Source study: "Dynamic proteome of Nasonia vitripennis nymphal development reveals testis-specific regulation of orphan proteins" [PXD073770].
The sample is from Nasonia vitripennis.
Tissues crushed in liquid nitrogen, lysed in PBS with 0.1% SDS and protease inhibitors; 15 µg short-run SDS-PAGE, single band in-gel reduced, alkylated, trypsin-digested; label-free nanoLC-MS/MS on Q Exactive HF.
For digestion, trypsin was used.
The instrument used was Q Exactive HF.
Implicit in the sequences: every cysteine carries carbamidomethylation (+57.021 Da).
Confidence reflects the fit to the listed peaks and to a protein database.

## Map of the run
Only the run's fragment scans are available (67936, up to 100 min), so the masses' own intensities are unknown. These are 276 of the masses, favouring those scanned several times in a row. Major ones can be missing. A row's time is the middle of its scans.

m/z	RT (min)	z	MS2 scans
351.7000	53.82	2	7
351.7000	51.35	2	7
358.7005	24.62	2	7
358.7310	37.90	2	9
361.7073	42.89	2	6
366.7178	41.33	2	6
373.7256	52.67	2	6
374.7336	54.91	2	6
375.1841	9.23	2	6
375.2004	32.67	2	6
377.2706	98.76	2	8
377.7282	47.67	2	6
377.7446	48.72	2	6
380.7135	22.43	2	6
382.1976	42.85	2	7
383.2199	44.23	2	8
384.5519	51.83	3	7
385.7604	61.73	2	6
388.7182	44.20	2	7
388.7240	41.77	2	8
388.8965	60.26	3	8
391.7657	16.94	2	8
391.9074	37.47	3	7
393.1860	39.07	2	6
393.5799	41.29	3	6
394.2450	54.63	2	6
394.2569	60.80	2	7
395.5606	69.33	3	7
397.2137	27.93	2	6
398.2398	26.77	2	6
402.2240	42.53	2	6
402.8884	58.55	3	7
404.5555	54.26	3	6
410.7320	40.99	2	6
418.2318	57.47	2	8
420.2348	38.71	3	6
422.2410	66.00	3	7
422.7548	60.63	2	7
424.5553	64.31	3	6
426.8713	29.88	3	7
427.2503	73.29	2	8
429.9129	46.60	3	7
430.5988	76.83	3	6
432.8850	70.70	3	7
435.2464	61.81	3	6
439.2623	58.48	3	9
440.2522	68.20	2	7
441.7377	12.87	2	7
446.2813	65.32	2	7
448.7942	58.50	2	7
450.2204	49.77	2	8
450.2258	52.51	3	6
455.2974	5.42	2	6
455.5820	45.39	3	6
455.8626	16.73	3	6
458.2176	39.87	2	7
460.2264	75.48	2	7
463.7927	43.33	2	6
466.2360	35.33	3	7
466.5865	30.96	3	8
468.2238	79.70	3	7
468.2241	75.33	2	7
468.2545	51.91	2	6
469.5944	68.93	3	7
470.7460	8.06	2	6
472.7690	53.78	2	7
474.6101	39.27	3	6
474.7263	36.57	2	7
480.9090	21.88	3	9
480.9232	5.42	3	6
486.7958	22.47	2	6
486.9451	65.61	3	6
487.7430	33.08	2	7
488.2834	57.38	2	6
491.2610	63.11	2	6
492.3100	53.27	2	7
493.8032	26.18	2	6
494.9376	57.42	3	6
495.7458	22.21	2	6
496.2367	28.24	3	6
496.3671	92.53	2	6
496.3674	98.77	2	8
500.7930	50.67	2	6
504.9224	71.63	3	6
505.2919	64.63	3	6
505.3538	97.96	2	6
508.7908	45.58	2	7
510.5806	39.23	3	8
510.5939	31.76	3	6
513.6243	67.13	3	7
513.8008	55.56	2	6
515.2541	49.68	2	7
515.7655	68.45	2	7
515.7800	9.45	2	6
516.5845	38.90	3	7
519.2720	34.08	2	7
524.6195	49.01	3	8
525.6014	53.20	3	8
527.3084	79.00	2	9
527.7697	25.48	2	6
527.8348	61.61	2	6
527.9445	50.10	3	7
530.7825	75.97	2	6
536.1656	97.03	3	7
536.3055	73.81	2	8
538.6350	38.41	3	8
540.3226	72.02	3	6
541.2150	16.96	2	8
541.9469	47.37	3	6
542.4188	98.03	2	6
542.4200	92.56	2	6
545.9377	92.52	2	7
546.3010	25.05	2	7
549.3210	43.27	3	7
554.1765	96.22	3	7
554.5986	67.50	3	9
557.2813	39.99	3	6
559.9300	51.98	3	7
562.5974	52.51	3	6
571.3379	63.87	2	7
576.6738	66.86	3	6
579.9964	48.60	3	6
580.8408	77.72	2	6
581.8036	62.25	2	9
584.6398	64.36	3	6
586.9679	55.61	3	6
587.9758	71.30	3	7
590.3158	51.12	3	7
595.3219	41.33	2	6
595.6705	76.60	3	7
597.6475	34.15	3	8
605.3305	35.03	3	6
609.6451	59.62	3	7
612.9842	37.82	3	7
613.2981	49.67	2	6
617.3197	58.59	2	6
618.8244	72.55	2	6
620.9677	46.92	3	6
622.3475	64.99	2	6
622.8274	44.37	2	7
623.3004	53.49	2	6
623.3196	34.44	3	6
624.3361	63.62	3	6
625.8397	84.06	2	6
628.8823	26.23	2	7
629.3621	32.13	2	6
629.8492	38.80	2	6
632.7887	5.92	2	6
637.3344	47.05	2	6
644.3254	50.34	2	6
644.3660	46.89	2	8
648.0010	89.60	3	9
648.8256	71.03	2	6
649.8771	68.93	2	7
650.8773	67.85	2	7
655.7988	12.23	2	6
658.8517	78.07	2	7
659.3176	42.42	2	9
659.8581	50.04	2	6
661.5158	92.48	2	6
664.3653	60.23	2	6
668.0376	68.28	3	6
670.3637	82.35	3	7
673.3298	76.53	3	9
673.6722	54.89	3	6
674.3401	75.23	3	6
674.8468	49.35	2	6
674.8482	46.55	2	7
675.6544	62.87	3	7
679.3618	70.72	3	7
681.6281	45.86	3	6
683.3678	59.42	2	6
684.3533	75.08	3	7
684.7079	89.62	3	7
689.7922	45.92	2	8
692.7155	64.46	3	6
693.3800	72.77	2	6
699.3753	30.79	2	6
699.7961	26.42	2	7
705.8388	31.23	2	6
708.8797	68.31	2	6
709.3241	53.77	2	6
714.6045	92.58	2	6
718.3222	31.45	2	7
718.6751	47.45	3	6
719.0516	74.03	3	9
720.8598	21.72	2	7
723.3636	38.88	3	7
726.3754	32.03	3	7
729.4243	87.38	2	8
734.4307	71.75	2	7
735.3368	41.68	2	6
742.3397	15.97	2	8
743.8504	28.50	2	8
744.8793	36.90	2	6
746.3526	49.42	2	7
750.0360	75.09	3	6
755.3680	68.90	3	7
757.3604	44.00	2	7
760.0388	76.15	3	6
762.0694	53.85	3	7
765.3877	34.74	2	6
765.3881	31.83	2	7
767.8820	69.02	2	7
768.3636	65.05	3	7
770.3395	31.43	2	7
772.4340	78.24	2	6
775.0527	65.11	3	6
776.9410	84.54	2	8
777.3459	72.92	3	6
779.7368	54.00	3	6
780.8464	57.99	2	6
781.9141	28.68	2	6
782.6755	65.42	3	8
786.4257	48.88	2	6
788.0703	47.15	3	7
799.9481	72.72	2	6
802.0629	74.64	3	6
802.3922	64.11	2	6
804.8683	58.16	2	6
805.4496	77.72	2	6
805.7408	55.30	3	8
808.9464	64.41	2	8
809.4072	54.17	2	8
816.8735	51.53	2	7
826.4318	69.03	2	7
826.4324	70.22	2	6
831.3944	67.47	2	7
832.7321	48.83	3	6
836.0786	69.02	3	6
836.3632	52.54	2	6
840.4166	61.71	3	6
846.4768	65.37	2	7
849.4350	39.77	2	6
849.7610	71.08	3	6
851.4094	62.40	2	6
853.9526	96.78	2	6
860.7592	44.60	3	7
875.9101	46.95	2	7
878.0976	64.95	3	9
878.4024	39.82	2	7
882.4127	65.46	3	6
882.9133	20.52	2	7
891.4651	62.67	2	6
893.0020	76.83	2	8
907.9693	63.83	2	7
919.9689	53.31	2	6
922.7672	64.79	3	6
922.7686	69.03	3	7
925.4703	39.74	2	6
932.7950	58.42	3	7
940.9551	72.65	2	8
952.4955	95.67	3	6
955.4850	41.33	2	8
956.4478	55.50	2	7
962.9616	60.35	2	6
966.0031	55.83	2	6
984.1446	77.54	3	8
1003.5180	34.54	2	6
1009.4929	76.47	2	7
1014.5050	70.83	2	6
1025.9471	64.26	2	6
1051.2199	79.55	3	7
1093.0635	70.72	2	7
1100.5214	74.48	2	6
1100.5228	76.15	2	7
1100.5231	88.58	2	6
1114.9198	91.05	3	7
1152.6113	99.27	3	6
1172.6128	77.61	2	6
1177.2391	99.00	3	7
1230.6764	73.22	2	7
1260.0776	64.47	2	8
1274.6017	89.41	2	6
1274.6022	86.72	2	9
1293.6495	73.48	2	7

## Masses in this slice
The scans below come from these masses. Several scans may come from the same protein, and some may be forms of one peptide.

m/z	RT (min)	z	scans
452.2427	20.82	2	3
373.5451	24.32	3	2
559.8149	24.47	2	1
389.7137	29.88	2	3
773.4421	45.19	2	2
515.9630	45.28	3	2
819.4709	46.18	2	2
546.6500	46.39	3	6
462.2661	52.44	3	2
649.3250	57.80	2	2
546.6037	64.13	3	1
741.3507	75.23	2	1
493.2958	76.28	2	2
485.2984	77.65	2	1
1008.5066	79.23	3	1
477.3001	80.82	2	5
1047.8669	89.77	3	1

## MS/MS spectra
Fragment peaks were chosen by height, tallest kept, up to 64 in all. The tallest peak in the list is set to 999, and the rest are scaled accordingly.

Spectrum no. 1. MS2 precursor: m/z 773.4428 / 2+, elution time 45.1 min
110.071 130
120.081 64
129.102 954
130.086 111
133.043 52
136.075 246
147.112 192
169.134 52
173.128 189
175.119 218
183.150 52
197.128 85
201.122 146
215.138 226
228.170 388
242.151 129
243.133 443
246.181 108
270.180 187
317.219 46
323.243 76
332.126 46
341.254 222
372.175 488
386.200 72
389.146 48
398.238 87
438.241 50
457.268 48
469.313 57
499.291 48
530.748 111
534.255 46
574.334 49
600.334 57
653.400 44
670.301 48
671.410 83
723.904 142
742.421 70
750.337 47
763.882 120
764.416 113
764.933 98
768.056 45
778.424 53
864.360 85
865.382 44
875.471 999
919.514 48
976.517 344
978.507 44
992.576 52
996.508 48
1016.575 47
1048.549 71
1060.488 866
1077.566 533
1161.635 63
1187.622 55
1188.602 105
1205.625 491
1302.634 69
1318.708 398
First choice: VKIQTTPGFANTLR 0.99
From: Phosphate carrier protein, mitochondrial (A0A7M7GD93)
Peak labels:
175.119	y1
574.334	y5
778.424	y7
875.471	y8
438.241	y8^2
976.517	y9
1077.566	y10
1205.625	y11
1318.708	y12
723.904	y13^2
228.170	b2
341.254	b3
469.313	b4
671.410	b6
1187.622	y11-H2O
1188.602	y11-NH3
323.243	b3-H2O
653.400	b6-H2O
764.933	p-NH3^2
197.128	int(TL-H2O)
215.138	int(TL)
242.151	int(IQ)
120.081	F immonium

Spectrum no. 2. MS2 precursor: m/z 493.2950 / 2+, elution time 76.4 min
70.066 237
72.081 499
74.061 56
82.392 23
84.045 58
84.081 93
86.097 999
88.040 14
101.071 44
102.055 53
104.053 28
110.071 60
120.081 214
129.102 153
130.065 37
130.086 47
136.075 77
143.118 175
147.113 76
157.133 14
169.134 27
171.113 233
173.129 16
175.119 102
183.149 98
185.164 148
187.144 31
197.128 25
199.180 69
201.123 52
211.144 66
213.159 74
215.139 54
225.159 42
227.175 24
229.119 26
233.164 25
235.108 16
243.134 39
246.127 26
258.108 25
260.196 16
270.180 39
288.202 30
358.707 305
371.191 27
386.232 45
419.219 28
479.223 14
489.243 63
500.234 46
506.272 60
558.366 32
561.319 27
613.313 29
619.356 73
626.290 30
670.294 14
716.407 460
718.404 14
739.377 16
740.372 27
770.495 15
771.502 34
First choice: GLVPLW[+31.9898]LR 0.90
From: Phosphate carrier protein, mitochondrial (A0A7M7GD93)
Peak labels:
175.119	y1
288.202	y2
506.272	y3
619.356	y4
716.407	y5
358.707	y5^2
171.113	b2
270.180	b3
489.243	y3-NH3
143.118	a2
169.134	int(VP-CO)
183.149	int(PL-CO)
185.164	int(LV-CO)
197.128	int(VP)
211.144	int(PL)
213.159	int(LV)
70.066	P immonium
72.081	V immonium
86.097	L/I immonium

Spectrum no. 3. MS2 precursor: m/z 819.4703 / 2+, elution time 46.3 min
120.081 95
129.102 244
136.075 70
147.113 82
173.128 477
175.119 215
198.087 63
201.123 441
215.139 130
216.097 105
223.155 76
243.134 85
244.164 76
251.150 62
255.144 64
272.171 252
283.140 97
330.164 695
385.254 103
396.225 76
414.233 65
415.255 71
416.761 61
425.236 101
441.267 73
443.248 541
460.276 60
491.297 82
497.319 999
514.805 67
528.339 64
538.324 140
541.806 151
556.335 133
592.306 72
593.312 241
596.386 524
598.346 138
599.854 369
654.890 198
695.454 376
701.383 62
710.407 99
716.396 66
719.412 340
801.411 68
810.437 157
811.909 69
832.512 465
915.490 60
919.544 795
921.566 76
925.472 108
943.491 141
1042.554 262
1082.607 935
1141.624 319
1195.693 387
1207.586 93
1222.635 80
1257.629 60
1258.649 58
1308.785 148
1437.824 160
First choice: TVELLYSHVVPKPR 0.99
From: Phosphate carrier protein, mitochondrial (A0A7M7GD93)
Peak labels:
175.119	y1
272.171	y2
497.319	y4
596.386	y5
695.454	y6
832.512	y7
416.761	y7^2
919.544	y8
460.276	y8^2
1082.607	y9
541.806	y9^2
1195.693	y10
598.346	y10^2
1308.785	y11
654.890	y11^2
1437.824	y12
719.412	y12^2
201.123	b2
330.164	b3
443.248	b4
556.335	b5
943.491	b8
1042.554	b9
1141.624	b10
255.144	y2-NH3
710.407	y12-H2O^2
425.236	b4-H2O
538.324	b5-H2O
701.383	b6-H2O
925.472	b8-H2O
173.128	a2
415.255	a4
528.339	a5
915.490	a8
215.139	int(EL-CO)
243.134	int(EL)
136.075	Y immonium

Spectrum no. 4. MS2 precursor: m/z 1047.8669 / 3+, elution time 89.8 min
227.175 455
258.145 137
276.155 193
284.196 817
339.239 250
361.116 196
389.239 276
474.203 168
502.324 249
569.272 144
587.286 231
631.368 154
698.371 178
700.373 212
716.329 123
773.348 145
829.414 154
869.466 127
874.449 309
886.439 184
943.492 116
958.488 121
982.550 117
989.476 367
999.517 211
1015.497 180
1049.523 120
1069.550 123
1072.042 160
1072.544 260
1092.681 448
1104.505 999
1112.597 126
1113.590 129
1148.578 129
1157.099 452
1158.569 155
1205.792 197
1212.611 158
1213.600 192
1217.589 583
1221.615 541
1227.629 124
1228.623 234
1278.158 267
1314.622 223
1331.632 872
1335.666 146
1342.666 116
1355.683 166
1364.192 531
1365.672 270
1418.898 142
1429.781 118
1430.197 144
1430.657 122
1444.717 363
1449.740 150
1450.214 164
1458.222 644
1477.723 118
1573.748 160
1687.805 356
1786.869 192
First choice: LLGMGDIEGLIDKVNELNLDDNEELLEK 0.99
From: Signal recognition particle 54 kDa protein (A0A7M7QI41)
Peak labels:
276.155	y2
389.239	y3
502.324	y4
631.368	y5
874.449	y7
989.476	y8
1104.505	y9
1217.589	y10
1331.632	y11
1444.717	y12
1573.748	y13
1687.805	y14
1786.869	y15
1015.497	y17^2
1072.042	y18^2
1157.099	y20^2
1221.615	y21^2
1278.158	y22^2
1335.666	y23^2
1364.192	y24^2
1458.222	y26^2
227.175	b2
284.196	b3
587.286	b6
700.373	b7
829.414	b8
886.439	b9
999.517	b10
1112.597	b11
1227.629	b12
258.145	y2-H2O
1148.578	y20-NH3^2
1212.611	y21-H2O^2
569.272	b6-H2O
361.116	int(GMGD)
1072.544	y18^2 isotope

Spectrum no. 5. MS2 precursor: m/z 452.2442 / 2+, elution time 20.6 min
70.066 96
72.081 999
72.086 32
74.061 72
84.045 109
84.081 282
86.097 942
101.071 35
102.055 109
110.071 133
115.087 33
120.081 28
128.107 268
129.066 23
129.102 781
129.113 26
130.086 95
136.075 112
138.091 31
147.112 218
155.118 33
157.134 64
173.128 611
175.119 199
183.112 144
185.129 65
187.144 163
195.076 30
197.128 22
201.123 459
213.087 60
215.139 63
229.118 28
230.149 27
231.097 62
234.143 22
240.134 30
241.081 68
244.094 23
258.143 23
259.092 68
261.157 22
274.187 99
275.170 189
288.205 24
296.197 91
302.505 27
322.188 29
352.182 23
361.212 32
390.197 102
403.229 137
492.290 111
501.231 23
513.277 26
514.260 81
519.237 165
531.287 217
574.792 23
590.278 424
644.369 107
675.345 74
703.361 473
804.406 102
First choice: VTLAEDGAK 0.99
From: Phosphate carrier protein, mitochondrial (A0A7M7GD93)
Peak labels:
147.112	y1
275.170	y3
390.197	y4
519.237	y5
590.278	y6
703.361	y7
352.182	y7^2
804.406	y8
201.123	b2
129.102	y1-H2O
130.086	y1-NH3
258.143	y3-NH3
501.231	y5-H2O
183.112	b2-H2O
296.197	b3-H2O
173.128	a2
101.071	int(GA-CO)
129.066	int(GA)
157.134	int(LA-CO)
185.129	int(LA)
187.144	int(TL-CO)
197.128	int(TL-H2O)
215.139	int(TL)
244.094	int(DGA)
72.081	V immonium
74.061	T immonium
84.045	E-H2O immonium
84.081	K-NH3 immonium
86.097	L/I immonium
102.055	E immonium

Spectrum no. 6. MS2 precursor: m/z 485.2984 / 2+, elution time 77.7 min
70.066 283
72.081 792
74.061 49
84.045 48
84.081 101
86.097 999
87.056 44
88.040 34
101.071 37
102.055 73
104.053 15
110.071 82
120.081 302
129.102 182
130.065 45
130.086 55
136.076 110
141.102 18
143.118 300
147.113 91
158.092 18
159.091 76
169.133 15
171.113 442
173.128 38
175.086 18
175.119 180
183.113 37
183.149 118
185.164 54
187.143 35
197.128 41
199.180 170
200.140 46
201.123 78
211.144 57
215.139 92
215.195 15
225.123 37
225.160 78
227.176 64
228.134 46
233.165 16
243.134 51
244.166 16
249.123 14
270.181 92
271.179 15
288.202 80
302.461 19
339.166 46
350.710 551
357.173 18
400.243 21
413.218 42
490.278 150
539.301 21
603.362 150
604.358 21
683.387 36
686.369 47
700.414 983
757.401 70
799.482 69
Compared with scan 2, this peptide measures about 15.99 Da lighter. Shared peaks include scan 2's b2, b3, y1 and y2. Moved by the same mass, divided by the ion's charge: that scan's y3 to 490.278, y4 to 603.362, y5 to 700.414, y5^2 to 350.710.
First choice: GLVPLW[+15.9949]LR 0.90
From: Phosphate carrier protein, mitochondrial (A0A7M7GD93)
Peak labels:
175.119	y1
288.202	y2
490.278	y3
603.362	y4
700.414	y5
350.710	y5^2
799.482	y6
400.243	y6^2
171.113	b2
270.181	b3
158.092	y1-NH3
271.179	y2-NH3
683.387	y5-NH3
143.118	a2
169.133	int(VP-CO)
183.149	int(PL-CO)
197.128	int(VP)
211.144	int(PL)
413.218	int(PLW[+15.9949])
70.066	P immonium
72.081	V immonium
86.097	L/I immonium
159.091	W immonium

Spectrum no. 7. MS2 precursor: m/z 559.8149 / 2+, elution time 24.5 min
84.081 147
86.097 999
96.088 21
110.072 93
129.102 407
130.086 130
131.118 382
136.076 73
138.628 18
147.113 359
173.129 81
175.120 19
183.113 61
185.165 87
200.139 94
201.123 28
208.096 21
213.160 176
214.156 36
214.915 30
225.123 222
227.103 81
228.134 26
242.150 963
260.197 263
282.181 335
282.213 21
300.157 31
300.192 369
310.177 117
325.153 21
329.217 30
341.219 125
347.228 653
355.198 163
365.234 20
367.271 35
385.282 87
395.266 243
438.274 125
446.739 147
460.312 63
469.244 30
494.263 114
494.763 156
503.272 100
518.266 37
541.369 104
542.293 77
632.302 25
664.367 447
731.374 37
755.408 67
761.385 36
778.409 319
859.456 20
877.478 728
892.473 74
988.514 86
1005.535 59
First choice: IQVNPEKYK 0.99
From: Phosphate carrier protein, mitochondrial (A0A7M7GD93)
Peak labels:
147.113	y1
310.177	y2
438.274	y3
664.367	y5
778.409	y6
877.478	y7
1005.535	y8
503.272	y8^2
242.150	b2
341.219	b3
129.102	y1-H2O
130.086	y1-NH3
761.385	y6-NH3
988.514	y8-NH3
494.263	y8-H2O^2
494.763	y8-NH3^2
225.123	b2-NH3
214.156	a2
200.139	int(QV-CO)
227.103	int(PE)
228.134	int(QV)
355.198	int(PEK)
469.244	int(NPEK)
84.081	K-NH3 immonium
86.097	L/I immonium
136.076	Y immonium

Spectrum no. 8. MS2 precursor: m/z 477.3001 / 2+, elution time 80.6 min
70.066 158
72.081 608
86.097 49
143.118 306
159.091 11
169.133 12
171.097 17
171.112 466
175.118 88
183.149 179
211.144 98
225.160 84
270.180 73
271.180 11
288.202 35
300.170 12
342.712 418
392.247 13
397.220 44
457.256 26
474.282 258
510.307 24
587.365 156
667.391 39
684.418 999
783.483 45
Compared with scan 6, the neutral mass is about 16.00 Da lighter. Recurring here: scan 6's b2, b3, y1 and y2. Moved by the same mass, divided by the ion's charge: that scan's y3 to 474.282, y4 to 587.365, y5 to 684.418, y5^2 to 342.712, y6 to 783.483.
First choice: GLVPLWLR 0.99
From: Phosphate carrier protein, mitochondrial (A0A7M7GD93)
Peak labels:
175.118	y1
288.202	y2
474.282	y3
587.365	y4
684.418	y5
342.712	y5^2
783.483	y6
392.247	y6^2
171.112	b2
270.180	b3
457.256	y3-NH3
667.391	y5-NH3
143.118	a2
183.149	int(PL-CO)
211.144	int(PL)
300.170	int(LW)
397.220	int(PLW)
510.307	int(PLWL)
70.066	P immonium
72.081	V immonium
86.097	L/I immonium
159.091	W immonium

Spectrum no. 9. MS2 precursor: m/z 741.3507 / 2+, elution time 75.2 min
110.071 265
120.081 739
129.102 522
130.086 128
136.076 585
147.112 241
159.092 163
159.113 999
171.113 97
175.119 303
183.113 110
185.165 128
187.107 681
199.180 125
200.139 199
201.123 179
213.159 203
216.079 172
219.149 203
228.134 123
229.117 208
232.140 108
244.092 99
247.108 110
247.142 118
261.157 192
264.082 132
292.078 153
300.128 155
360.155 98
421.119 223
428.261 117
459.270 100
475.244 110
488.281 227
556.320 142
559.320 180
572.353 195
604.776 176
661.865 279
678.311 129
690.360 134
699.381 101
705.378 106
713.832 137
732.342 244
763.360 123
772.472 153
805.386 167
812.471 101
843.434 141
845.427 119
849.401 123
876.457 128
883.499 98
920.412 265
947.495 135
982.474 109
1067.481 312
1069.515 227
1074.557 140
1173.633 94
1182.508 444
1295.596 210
First choice: SVIDFDDMAGGLNK 0.99
From: Signal recognition particle 54 kDa protein (A0A7M7QI41)
Peak labels:
147.112	y1
261.157	y2
488.281	y5
559.320	y6
690.360	y7
805.386	y8
920.412	y9
1067.481	y10
1182.508	y11
1295.596	y12
187.107	b2
129.102	y1-H2O
130.086	y1-NH3
159.113	a2
732.342	p-H2O^2
228.134	int(GGL)
120.081	F immonium

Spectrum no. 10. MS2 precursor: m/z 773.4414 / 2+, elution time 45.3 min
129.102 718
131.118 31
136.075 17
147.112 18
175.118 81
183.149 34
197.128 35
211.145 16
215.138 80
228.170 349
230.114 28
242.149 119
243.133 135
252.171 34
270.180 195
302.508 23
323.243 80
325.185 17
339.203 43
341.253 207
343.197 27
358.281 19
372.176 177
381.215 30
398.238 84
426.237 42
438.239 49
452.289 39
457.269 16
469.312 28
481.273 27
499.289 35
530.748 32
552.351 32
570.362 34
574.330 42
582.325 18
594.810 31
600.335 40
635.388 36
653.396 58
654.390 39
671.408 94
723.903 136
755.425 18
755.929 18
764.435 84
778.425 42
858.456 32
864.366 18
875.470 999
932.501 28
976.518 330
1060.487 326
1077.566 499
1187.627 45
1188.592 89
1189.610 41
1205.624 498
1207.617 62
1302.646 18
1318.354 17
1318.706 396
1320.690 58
The same precursor as scan 1 and at about the same time. The peaks in common include that scan's y7, y8, y8^2, y9, y10, y11, y12 and y13^2.
First choice: VKIQTTPGFANTLR 0.99
From: Phosphate carrier protein, mitochondrial (A0A7M7GD93)
Peak labels:
175.118	y1
574.330	y5
778.425	y7
875.470	y8
438.239	y8^2
976.518	y9
1077.566	y10
1205.624	y11
1318.706	y12
723.903	y13^2
228.170	b2
341.253	b3
469.312	b4
570.362	b5
671.408	b6
1188.592	y11-NH3
211.145	b2-NH3
323.243	b3-H2O
452.289	b4-NH3
552.351	b5-H2O
653.396	b6-H2O
764.435	p-H2O^2
197.128	int(TL-H2O)
215.138	int(TL)
230.114	int(QT)
242.149	int(IQ)
325.185	int(IQT-H2O)
343.197	int(IQT)

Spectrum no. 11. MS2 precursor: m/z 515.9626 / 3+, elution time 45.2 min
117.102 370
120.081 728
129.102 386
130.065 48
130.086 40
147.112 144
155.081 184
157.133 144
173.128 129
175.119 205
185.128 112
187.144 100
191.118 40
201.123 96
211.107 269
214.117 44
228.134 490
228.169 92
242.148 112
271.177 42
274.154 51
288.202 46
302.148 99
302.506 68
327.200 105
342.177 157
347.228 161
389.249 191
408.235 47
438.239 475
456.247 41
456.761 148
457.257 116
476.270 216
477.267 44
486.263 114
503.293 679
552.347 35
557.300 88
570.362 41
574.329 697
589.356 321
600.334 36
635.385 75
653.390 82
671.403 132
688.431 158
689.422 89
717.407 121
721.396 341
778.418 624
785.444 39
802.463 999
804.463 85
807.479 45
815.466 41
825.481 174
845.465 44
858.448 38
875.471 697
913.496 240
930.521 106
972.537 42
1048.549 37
Same neutral mass as scan 10, at another charge and at about the same time. Recurring here: that scan's b2, b5, b6, y1, y5, y7, y8 and y8^2.
First choice: VKIQTTPGFANTLR 0.98
From: Phosphate carrier protein, mitochondrial (A0A7M7GD93)
Peak labels:
175.119	y1
288.202	y2
389.249	y3
503.293	y4
574.329	y5
721.396	y6
778.418	y7
875.471	y8
438.239	y8^2
228.169	b2
570.362	b5
671.403	b6
825.481	b8
972.537	b9
271.177	y2-NH3
486.263	y4-NH3
557.300	y5-NH3
858.448	y8-NH3
552.347	b5-H2O
653.390	b6-H2O
327.200	b6-H2O^2
807.479	b8-H2O
155.081	int(PG)
242.148	int(IQ)
302.148	int(PGF)
120.081	F immonium

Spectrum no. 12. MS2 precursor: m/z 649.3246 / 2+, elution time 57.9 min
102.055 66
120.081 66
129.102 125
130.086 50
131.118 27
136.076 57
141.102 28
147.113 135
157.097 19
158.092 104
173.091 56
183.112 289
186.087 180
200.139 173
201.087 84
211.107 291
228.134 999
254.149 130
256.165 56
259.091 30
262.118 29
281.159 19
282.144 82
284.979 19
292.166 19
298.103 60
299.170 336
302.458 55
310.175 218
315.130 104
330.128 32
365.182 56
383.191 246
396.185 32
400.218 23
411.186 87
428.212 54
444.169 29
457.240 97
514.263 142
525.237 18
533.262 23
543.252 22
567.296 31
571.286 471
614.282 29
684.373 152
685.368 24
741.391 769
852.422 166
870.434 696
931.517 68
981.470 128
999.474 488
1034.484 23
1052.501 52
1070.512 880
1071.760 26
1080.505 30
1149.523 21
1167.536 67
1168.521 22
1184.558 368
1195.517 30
First choice: INAEEGLGGFYK 0.99
From: Phosphate carrier protein, mitochondrial (A0A7M7GD93)
Peak labels:
147.113	y1
310.175	y2
457.240	y3
514.263	y4
571.286	y5
684.373	y6
741.391	y7
870.434	y8
999.474	y9
1070.512	y10
1184.558	y11
228.134	b2
299.170	b3
428.212	b4
614.282	b6
129.102	y1-H2O
130.086	y1-NH3
292.166	y2-H2O
852.422	y8-H2O
981.470	y9-H2O
1052.501	y10-H2O
1167.536	y11-NH3
211.107	b2-NH3
281.159	b3-H2O
282.144	b3-NH3
411.186	b4-NH3
200.139	a2
400.218	a4
158.092	int(NA-CO)
173.091	int(AE-CO)
186.087	int(NA)
201.087	int(AE)
259.091	int(EE)
262.118	int(GGF)
315.130	int(NAE)
330.128	int(AEE)
444.169	int(NAEE)
102.055	E immonium
120.081	F immonium
136.076	Y immonium

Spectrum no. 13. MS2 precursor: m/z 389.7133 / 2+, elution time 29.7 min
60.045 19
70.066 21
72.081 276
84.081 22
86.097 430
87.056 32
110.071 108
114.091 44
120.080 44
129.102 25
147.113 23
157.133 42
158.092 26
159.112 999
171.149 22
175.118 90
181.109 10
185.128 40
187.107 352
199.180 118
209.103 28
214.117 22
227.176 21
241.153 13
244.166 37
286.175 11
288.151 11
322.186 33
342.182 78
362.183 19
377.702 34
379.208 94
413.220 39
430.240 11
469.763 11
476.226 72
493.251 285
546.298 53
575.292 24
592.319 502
First choice: SVVNGFR 0.99
From: Phosphate carrier protein, mitochondrial (A0A7M7GD93)
Peak labels:
175.118	y1
322.186	y2
379.208	y3
493.251	y4
592.319	y5
187.107	b2
286.175	b3
158.092	y1-NH3
362.183	y3-NH3
476.226	y4-NH3
575.292	y5-NH3
288.151	y5-NH3^2
60.045	a1
159.112	a2
214.117	int(VN)
72.081	V immonium
87.056	N immonium
120.080	F immonium

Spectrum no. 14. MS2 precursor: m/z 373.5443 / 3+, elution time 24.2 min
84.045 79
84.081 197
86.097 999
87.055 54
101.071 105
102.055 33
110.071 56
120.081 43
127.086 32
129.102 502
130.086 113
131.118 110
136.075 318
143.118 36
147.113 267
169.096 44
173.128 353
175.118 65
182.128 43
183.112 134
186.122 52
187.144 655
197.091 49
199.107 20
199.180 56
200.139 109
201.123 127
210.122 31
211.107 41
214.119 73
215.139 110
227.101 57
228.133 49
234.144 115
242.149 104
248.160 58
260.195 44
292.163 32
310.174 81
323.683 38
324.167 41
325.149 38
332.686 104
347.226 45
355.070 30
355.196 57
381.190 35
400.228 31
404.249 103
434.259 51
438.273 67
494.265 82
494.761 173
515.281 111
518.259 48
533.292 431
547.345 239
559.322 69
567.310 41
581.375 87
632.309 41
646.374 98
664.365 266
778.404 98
Same neutral mass as scan 7, at another charge and at about the same time. Shared peaks include scan 7's b2, y1, y2, y3, y5 and y6.
First choice: IQVNPEKYK 0.99
From: Phosphate carrier protein, mitochondrial (A0A7M7GD93)
Peak labels:
147.113	y1
310.174	y2
438.273	y3
567.310	y4
664.365	y5
332.686	y5^2
778.404	y6
242.149	b2
129.102	y1-H2O
130.086	y1-NH3
292.163	y2-H2O
323.683	y5-H2O^2
381.190	y6-NH3^2
494.265	y8-H2O^2
494.761	y8-NH3^2
355.196	int(PEK)
518.259	int(PEKY)
84.045	E-H2O immonium
84.081	K-NH3 immonium
86.097	L/I immonium
87.055	N immonium
101.071	Q immonium
102.055	E immonium
136.075	Y immonium
Likely interfering peptide: TIEGLSK/2 at m/z 374.22, with b2 215.139, y2 234.144, y3 347.226, y4 404.249, y5 533.292, y6 646.374

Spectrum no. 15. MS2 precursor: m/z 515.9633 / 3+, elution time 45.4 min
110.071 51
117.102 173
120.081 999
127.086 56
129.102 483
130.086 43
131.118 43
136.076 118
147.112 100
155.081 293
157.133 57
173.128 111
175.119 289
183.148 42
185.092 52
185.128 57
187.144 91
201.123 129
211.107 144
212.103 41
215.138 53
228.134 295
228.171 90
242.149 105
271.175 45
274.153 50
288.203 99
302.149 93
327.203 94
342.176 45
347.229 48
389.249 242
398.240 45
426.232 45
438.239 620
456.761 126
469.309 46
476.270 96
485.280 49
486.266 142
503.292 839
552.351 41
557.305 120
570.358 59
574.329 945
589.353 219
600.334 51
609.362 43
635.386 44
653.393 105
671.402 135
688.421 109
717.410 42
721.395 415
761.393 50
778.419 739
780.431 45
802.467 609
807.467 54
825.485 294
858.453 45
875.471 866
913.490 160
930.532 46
The same neutral mass as scan 10, in a different charge state and at about the same time. Recurring here: scan 10's b4, b5, b6, y1, y5, y7, y8 and y8^2.
First choice: VKIQTTPGFANTLR 0.98
From: Phosphate carrier protein, mitochondrial (A0A7M7GD93)
Peak labels:
175.119	y1
288.203	y2
389.249	y3
503.292	y4
574.329	y5
721.395	y6
778.419	y7
875.471	y8
438.239	y8^2
228.171	b2
469.309	b4
570.358	b5
671.402	b6
825.485	b8
271.175	y2-NH3
485.280	y4-H2O
486.266	y4-NH3
557.305	y5-NH3
761.393	y7-NH3
858.453	y8-NH3
552.351	b5-H2O
653.393	b6-H2O
327.203	b6-H2O^2
807.467	b8-H2O
127.086	int(PG-CO)
155.081	int(PG)
187.144	int(TL-CO)
215.138	int(TL)
242.149	int(IQ)
302.149	int(PGF)
120.081	F immonium

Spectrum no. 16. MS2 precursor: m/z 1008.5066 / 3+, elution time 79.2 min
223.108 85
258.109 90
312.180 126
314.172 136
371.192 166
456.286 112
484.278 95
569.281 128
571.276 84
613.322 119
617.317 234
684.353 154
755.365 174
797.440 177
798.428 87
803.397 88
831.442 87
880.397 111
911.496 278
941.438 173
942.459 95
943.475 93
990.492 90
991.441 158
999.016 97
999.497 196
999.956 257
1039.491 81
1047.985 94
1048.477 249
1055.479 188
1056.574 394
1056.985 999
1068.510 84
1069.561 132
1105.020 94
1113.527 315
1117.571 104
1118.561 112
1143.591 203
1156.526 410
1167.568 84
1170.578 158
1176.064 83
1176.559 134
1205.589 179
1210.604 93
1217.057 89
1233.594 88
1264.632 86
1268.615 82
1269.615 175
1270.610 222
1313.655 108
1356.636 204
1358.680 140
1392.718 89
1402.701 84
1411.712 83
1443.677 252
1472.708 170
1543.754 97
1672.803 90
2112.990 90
First choice: LAEGLEALLPNNDEANSQSPQTLGTFHR selected as M+1 0.99
From: Ubiquitin conjugation factor E4 A (A0A7M7H7Q6)
Peak labels:
312.180	y2
617.317	y5
831.442	y7
1056.574	y9
1143.591	y10
1358.680	y12
1472.708	y13
1543.754	y14
1672.803	y15
2112.990	y19
1056.985	y19^2
1113.527	y20^2
1205.589	y22^2
314.172	b3
371.192	b4
484.278	b5
613.322	b6
684.353	b7
797.440	b8
999.956	y18-NH3^2
1047.985	y19-H2O^2
1048.477	y19-NH3^2
1105.020	y20-NH3^2
258.109	int(AEG)

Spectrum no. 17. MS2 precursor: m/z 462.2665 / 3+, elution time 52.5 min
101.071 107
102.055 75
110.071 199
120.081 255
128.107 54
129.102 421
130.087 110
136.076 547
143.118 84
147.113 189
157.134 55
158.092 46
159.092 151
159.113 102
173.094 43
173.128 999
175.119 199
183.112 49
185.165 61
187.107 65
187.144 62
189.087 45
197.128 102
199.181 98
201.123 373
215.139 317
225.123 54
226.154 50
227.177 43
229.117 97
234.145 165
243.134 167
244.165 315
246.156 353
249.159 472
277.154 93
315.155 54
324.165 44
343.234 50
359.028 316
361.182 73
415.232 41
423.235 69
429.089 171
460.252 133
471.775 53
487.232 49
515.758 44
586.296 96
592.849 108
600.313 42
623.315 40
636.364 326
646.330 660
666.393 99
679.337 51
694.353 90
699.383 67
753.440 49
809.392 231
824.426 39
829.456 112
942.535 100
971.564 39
Against scan 3, this peptide measures about 253.15 Da lighter. Shared peaks include scan 3's b2. Moved by the same mass, divided by the ion's charge: scan 3's y4 to 244.165 (y2 here), y5 to 343.234 (y3 here), y8 to 666.393 (y6 here), y9 to 829.456 (y7 here), y9^2 to 415.232 (y7^2 here).
First choice: TVELLYSHVVPK 0.99
From: Phosphate carrier protein, mitochondrial (A0A7M7GD93)
Peak labels:
147.113	y1
244.165	y2
343.234	y3
666.393	y6
829.456	y7
415.232	y7^2
942.535	y8
471.775	y8^2
201.123	b2
129.102	y1-H2O
130.087	y1-NH3
226.154	y2-H2O
183.112	b2-H2O
173.128	a2
324.165	int(SHV)
423.235	int(SHVV)
487.232	int(YSHV)
102.055	E immonium
110.071	H immonium
136.076	Y immonium

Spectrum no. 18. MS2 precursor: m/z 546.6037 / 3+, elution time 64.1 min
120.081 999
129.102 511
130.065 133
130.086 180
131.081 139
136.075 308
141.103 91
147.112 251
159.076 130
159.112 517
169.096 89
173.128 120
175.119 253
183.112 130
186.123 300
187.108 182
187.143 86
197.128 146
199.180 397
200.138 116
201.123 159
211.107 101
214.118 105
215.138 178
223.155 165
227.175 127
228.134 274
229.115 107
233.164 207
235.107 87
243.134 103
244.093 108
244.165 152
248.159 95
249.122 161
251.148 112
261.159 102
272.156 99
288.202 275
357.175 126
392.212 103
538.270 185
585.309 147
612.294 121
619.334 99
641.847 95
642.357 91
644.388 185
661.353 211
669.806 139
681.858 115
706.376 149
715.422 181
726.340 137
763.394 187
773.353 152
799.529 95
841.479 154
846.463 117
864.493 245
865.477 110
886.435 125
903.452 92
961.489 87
Relative to scan 9, this peptide measures about 156.10 Da heavier. The peaks in common include scan 9's b2. Shifted by that mass: scan 9's y5 to 644.388 (y6 here), y6 to 715.422 (y7 here), y7 to 846.463 (y8 here), y8 to 961.489 (y9 here).
First choice: SVIDFDDMAGGLNKR 0.99
From: Signal recognition particle 54 kDa protein (A0A7M7QI41)
Peak labels:
175.119	y1
644.388	y6
715.422	y7
846.463	y8
961.489	y9
612.294	y11^2
669.806	y12^2
187.108	b2
169.096	b2-H2O
159.112	a2
228.134	int(GGL)
120.081	F immonium

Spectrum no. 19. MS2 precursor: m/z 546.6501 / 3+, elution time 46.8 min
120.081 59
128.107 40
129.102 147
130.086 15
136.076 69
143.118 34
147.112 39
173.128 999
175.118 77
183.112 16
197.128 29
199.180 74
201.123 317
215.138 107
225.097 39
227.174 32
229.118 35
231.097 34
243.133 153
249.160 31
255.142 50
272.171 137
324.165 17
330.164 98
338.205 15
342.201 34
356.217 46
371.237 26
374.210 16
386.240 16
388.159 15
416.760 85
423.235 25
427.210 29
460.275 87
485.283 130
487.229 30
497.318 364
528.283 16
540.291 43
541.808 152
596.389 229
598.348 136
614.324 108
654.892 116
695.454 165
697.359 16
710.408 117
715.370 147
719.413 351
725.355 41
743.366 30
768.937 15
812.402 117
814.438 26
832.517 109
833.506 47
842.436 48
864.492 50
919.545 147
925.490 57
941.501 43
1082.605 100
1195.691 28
Same neutral mass as scan 3, in a different charge state. Recurring here: that scan's y8, y8^2, y9, y9^2, y10, y10^2, y11^2 and y12^2.
First choice: TVELLYSHVVPKPR 0.99
From: Phosphate carrier protein, mitochondrial (A0A7M7GD93)
Peak labels:
175.118	y1
272.171	y2
497.318	y4
249.160	y4^2
596.389	y5
695.454	y6
832.517	y7
416.760	y7^2
919.545	y8
460.275	y8^2
1082.605	y9
541.808	y9^2
1195.691	y10
598.348	y10^2
654.892	y11^2
719.413	y12^2
201.123	b2
330.164	b3
255.142	y2-NH3
710.408	y12-H2O^2
183.112	b2-H2O
173.128	a2
197.128	int(VP)
199.180	int(LL-CO)
215.138	int(EL-CO)
225.097	int(SH)
227.174	int(LL)
229.118	int(VE)
243.133	int(EL)
324.165	int(SHV)
338.205	int(ELL-H2O)
342.201	int(VEL)
356.217	int(ELL)
388.159	int(YSH)
423.235	int(SHVV)
487.229	int(YSHV)
136.076	Y immonium

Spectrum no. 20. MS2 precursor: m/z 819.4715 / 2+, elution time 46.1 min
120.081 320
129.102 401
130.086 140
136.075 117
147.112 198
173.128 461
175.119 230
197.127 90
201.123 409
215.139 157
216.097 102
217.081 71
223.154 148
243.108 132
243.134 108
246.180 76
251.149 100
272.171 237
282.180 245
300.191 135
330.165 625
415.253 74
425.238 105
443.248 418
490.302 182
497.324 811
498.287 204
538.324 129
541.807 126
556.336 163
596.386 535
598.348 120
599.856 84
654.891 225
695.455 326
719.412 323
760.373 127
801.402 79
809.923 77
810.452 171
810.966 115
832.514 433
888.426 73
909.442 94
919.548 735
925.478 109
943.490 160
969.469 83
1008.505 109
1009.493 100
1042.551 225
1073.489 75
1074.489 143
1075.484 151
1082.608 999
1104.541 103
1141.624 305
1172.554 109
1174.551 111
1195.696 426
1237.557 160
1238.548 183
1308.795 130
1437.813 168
The same neutral mass as scan 19, at another charge. The peaks in common include scan 19's y7, y8, y9, y9^2, y10, y10^2, y11^2 and y12^2.
First choice: TVELLYSHVVPKPR 0.99
From: Phosphate carrier protein, mitochondrial (A0A7M7GD93)
Peak labels:
175.119	y1
272.171	y2
497.324	y4
596.386	y5
695.455	y6
832.514	y7
919.548	y8
1082.608	y9
541.807	y9^2
1195.696	y10
598.348	y10^2
654.891	y11^2
1437.813	y12
719.412	y12^2
201.123	b2
330.165	b3
443.248	b4
556.336	b5
943.490	b8
1042.551	b9
1141.624	b10
425.238	b4-H2O
538.324	b5-H2O
925.478	b8-H2O
173.128	a2
415.253	a4
810.966	p-NH3^2
197.127	int(VP)
215.139	int(EL-CO)
243.134	int(EL)
136.075	Y immonium

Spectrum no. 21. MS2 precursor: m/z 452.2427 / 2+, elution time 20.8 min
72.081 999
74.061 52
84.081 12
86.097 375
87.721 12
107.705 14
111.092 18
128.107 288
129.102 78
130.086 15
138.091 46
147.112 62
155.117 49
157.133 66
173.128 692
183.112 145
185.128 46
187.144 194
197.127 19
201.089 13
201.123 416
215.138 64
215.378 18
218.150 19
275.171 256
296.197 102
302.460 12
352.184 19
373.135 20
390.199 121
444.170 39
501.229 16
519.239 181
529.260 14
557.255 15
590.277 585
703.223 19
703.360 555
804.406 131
The same precursor as scan 5 and at about the same time. Shared peaks include scan 5's y1, y3, y4, y5, y6, y7, y7^2 and y8.
First choice: VTLAEDGAK 0.99
From: Phosphate carrier protein, mitochondrial (A0A7M7GD93)
Peak labels:
147.112	y1
218.150	y2
275.171	y3
390.199	y4
519.239	y5
590.277	y6
703.360	y7
352.184	y7^2
804.406	y8
201.123	b2
129.102	y1-H2O
130.086	y1-NH3
501.229	y5-H2O
183.112	b2-H2O
296.197	b3-H2O
173.128	a2
157.133	int(LA-CO)
185.128	int(LA)
187.144	int(TL-CO)
197.127	int(TL-H2O)
215.138	int(TL)
373.135	int(AEDG)
72.081	V immonium
74.061	T immonium
84.081	K-NH3 immonium
86.097	L/I immonium

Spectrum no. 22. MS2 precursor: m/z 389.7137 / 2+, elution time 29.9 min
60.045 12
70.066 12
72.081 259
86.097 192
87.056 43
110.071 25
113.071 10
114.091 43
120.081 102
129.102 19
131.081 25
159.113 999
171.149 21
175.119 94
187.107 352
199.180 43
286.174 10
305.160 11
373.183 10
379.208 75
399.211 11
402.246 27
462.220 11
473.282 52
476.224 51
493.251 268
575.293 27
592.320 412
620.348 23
Same precursor as scan 13 and at about the same time. The peaks in common include scan 13's b2, b3, y1, y3, y4 and y5.
First choice: SVVNGFR 0.99
From: Phosphate carrier protein, mitochondrial (A0A7M7GD93)
Peak labels:
175.119	y1
379.208	y3
493.251	y4
592.320	y5
187.107	b2
286.174	b3
305.160	y2-NH3
476.224	y4-NH3
575.293	y5-NH3
60.045	a1
159.113	a2
72.081	V immonium
87.056	N immonium
120.081	F immonium

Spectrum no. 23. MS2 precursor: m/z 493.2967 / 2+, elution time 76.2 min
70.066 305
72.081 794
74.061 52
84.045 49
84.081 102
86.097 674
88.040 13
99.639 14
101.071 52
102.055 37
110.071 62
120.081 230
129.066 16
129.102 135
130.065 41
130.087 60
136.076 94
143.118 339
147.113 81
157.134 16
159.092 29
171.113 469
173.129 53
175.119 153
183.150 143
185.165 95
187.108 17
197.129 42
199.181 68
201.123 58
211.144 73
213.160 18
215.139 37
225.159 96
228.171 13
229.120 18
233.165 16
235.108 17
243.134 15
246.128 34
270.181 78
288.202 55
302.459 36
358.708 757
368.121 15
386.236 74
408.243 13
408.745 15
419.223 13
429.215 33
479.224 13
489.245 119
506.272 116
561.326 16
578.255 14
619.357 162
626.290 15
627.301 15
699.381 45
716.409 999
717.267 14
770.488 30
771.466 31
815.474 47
Same precursor as scan 2 and at about the same time. Shared peaks include that scan's b2, b3, y1, y2, y3, y4, y5 and y5^2.
First choice: GLVPLW[+31.9898]LR 0.90
From: Phosphate carrier protein, mitochondrial (A0A7M7GD93)
Peak labels:
175.119	y1
288.202	y2
506.272	y3
619.357	y4
716.409	y5
358.708	y5^2
815.474	y6
408.243	y6^2
171.113	b2
270.181	b3
489.245	y3-NH3
699.381	y5-NH3
143.118	a2
183.150	int(PL-CO)
185.165	int(LV-CO)
197.129	int(VP)
211.144	int(PL)
213.160	int(LV)
429.215	int(PLW[+31.9898])
70.066	P immonium
72.081	V immonium
86.097	L/I immonium
159.092	W immonium

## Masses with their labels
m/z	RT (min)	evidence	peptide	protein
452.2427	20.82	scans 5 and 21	VTLAEDGAK	Phosphate carrier protein, mitochondrial (A0A7M7GD93)
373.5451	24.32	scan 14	IQVNPEKYK	Phosphate carrier protein, mitochondrial (A0A7M7GD93)
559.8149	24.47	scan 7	IQVNPEKYK	Phosphate carrier protein, mitochondrial (A0A7M7GD93)
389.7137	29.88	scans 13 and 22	SVVNGFR	Phosphate carrier protein, mitochondrial (A0A7M7GD93)
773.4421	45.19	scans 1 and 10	VKIQTTPGFANTLR	Phosphate carrier protein, mitochondrial (A0A7M7GD93)
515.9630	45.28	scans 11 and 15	VKIQTTPGFANTLR	Phosphate carrier protein, mitochondrial (A0A7M7GD93)
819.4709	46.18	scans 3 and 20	TVELLYSHVVPKPR	Phosphate carrier protein, mitochondrial (A0A7M7GD93)
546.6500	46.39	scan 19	TVELLYSHVVPKPR	Phosphate carrier protein, mitochondrial (A0A7M7GD93)
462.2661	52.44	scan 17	TVELLYSHVVPK	Phosphate carrier protein, mitochondrial (A0A7M7GD93)
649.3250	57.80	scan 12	INAEEGLGGFYK	Phosphate carrier protein, mitochondrial (A0A7M7GD93)
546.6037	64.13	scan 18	SVIDFDDMAGGLNKR	Signal recognition particle 54 kDa protein (A0A7M7QI41)
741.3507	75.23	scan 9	SVIDFDDMAGGLNK	Signal recognition particle 54 kDa protein (A0A7M7QI41)
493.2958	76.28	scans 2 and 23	GLVPLW[+31.9898]LR	Phosphate carrier protein, mitochondrial (A0A7M7GD93)
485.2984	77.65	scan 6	GLVPLW[+15.9949]LR	Phosphate carrier protein, mitochondrial (A0A7M7GD93)
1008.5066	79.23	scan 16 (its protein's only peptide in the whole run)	LAEGLEALLPNNDEANSQSPQTLGTFHR selected as M+1	Ubiquitin conjugation factor E4 A (A0A7M7H7Q6) (rests on one peptide)
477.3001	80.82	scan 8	GLVPLWLR	Phosphate carrier protein, mitochondrial (A0A7M7GD93)
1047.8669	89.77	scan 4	LLGMGDIEGLIDKVNELNLDDNEELLEK	Signal recognition particle 54 kDa protein (A0A7M7QI41)

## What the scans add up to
- Scans 1, 2, 3, 5, 6, 7, 8, 10, 11, 12, 13, 14, 15, 17, 19, 20, 21, 22 and 23: 8 peptides of Phosphate carrier protein, mitochondrial (A0A7M7GD93). These scans cover residues 68-92, 163-176, 182-201 and 216-229 of its 336 residues.
- Scans 4, 9 and 18: 3 peptides of Signal recognition particle 54 kDa protein (A0A7M7QI41). These scans cover residues 58-72 and 294-321 of its 506 residues.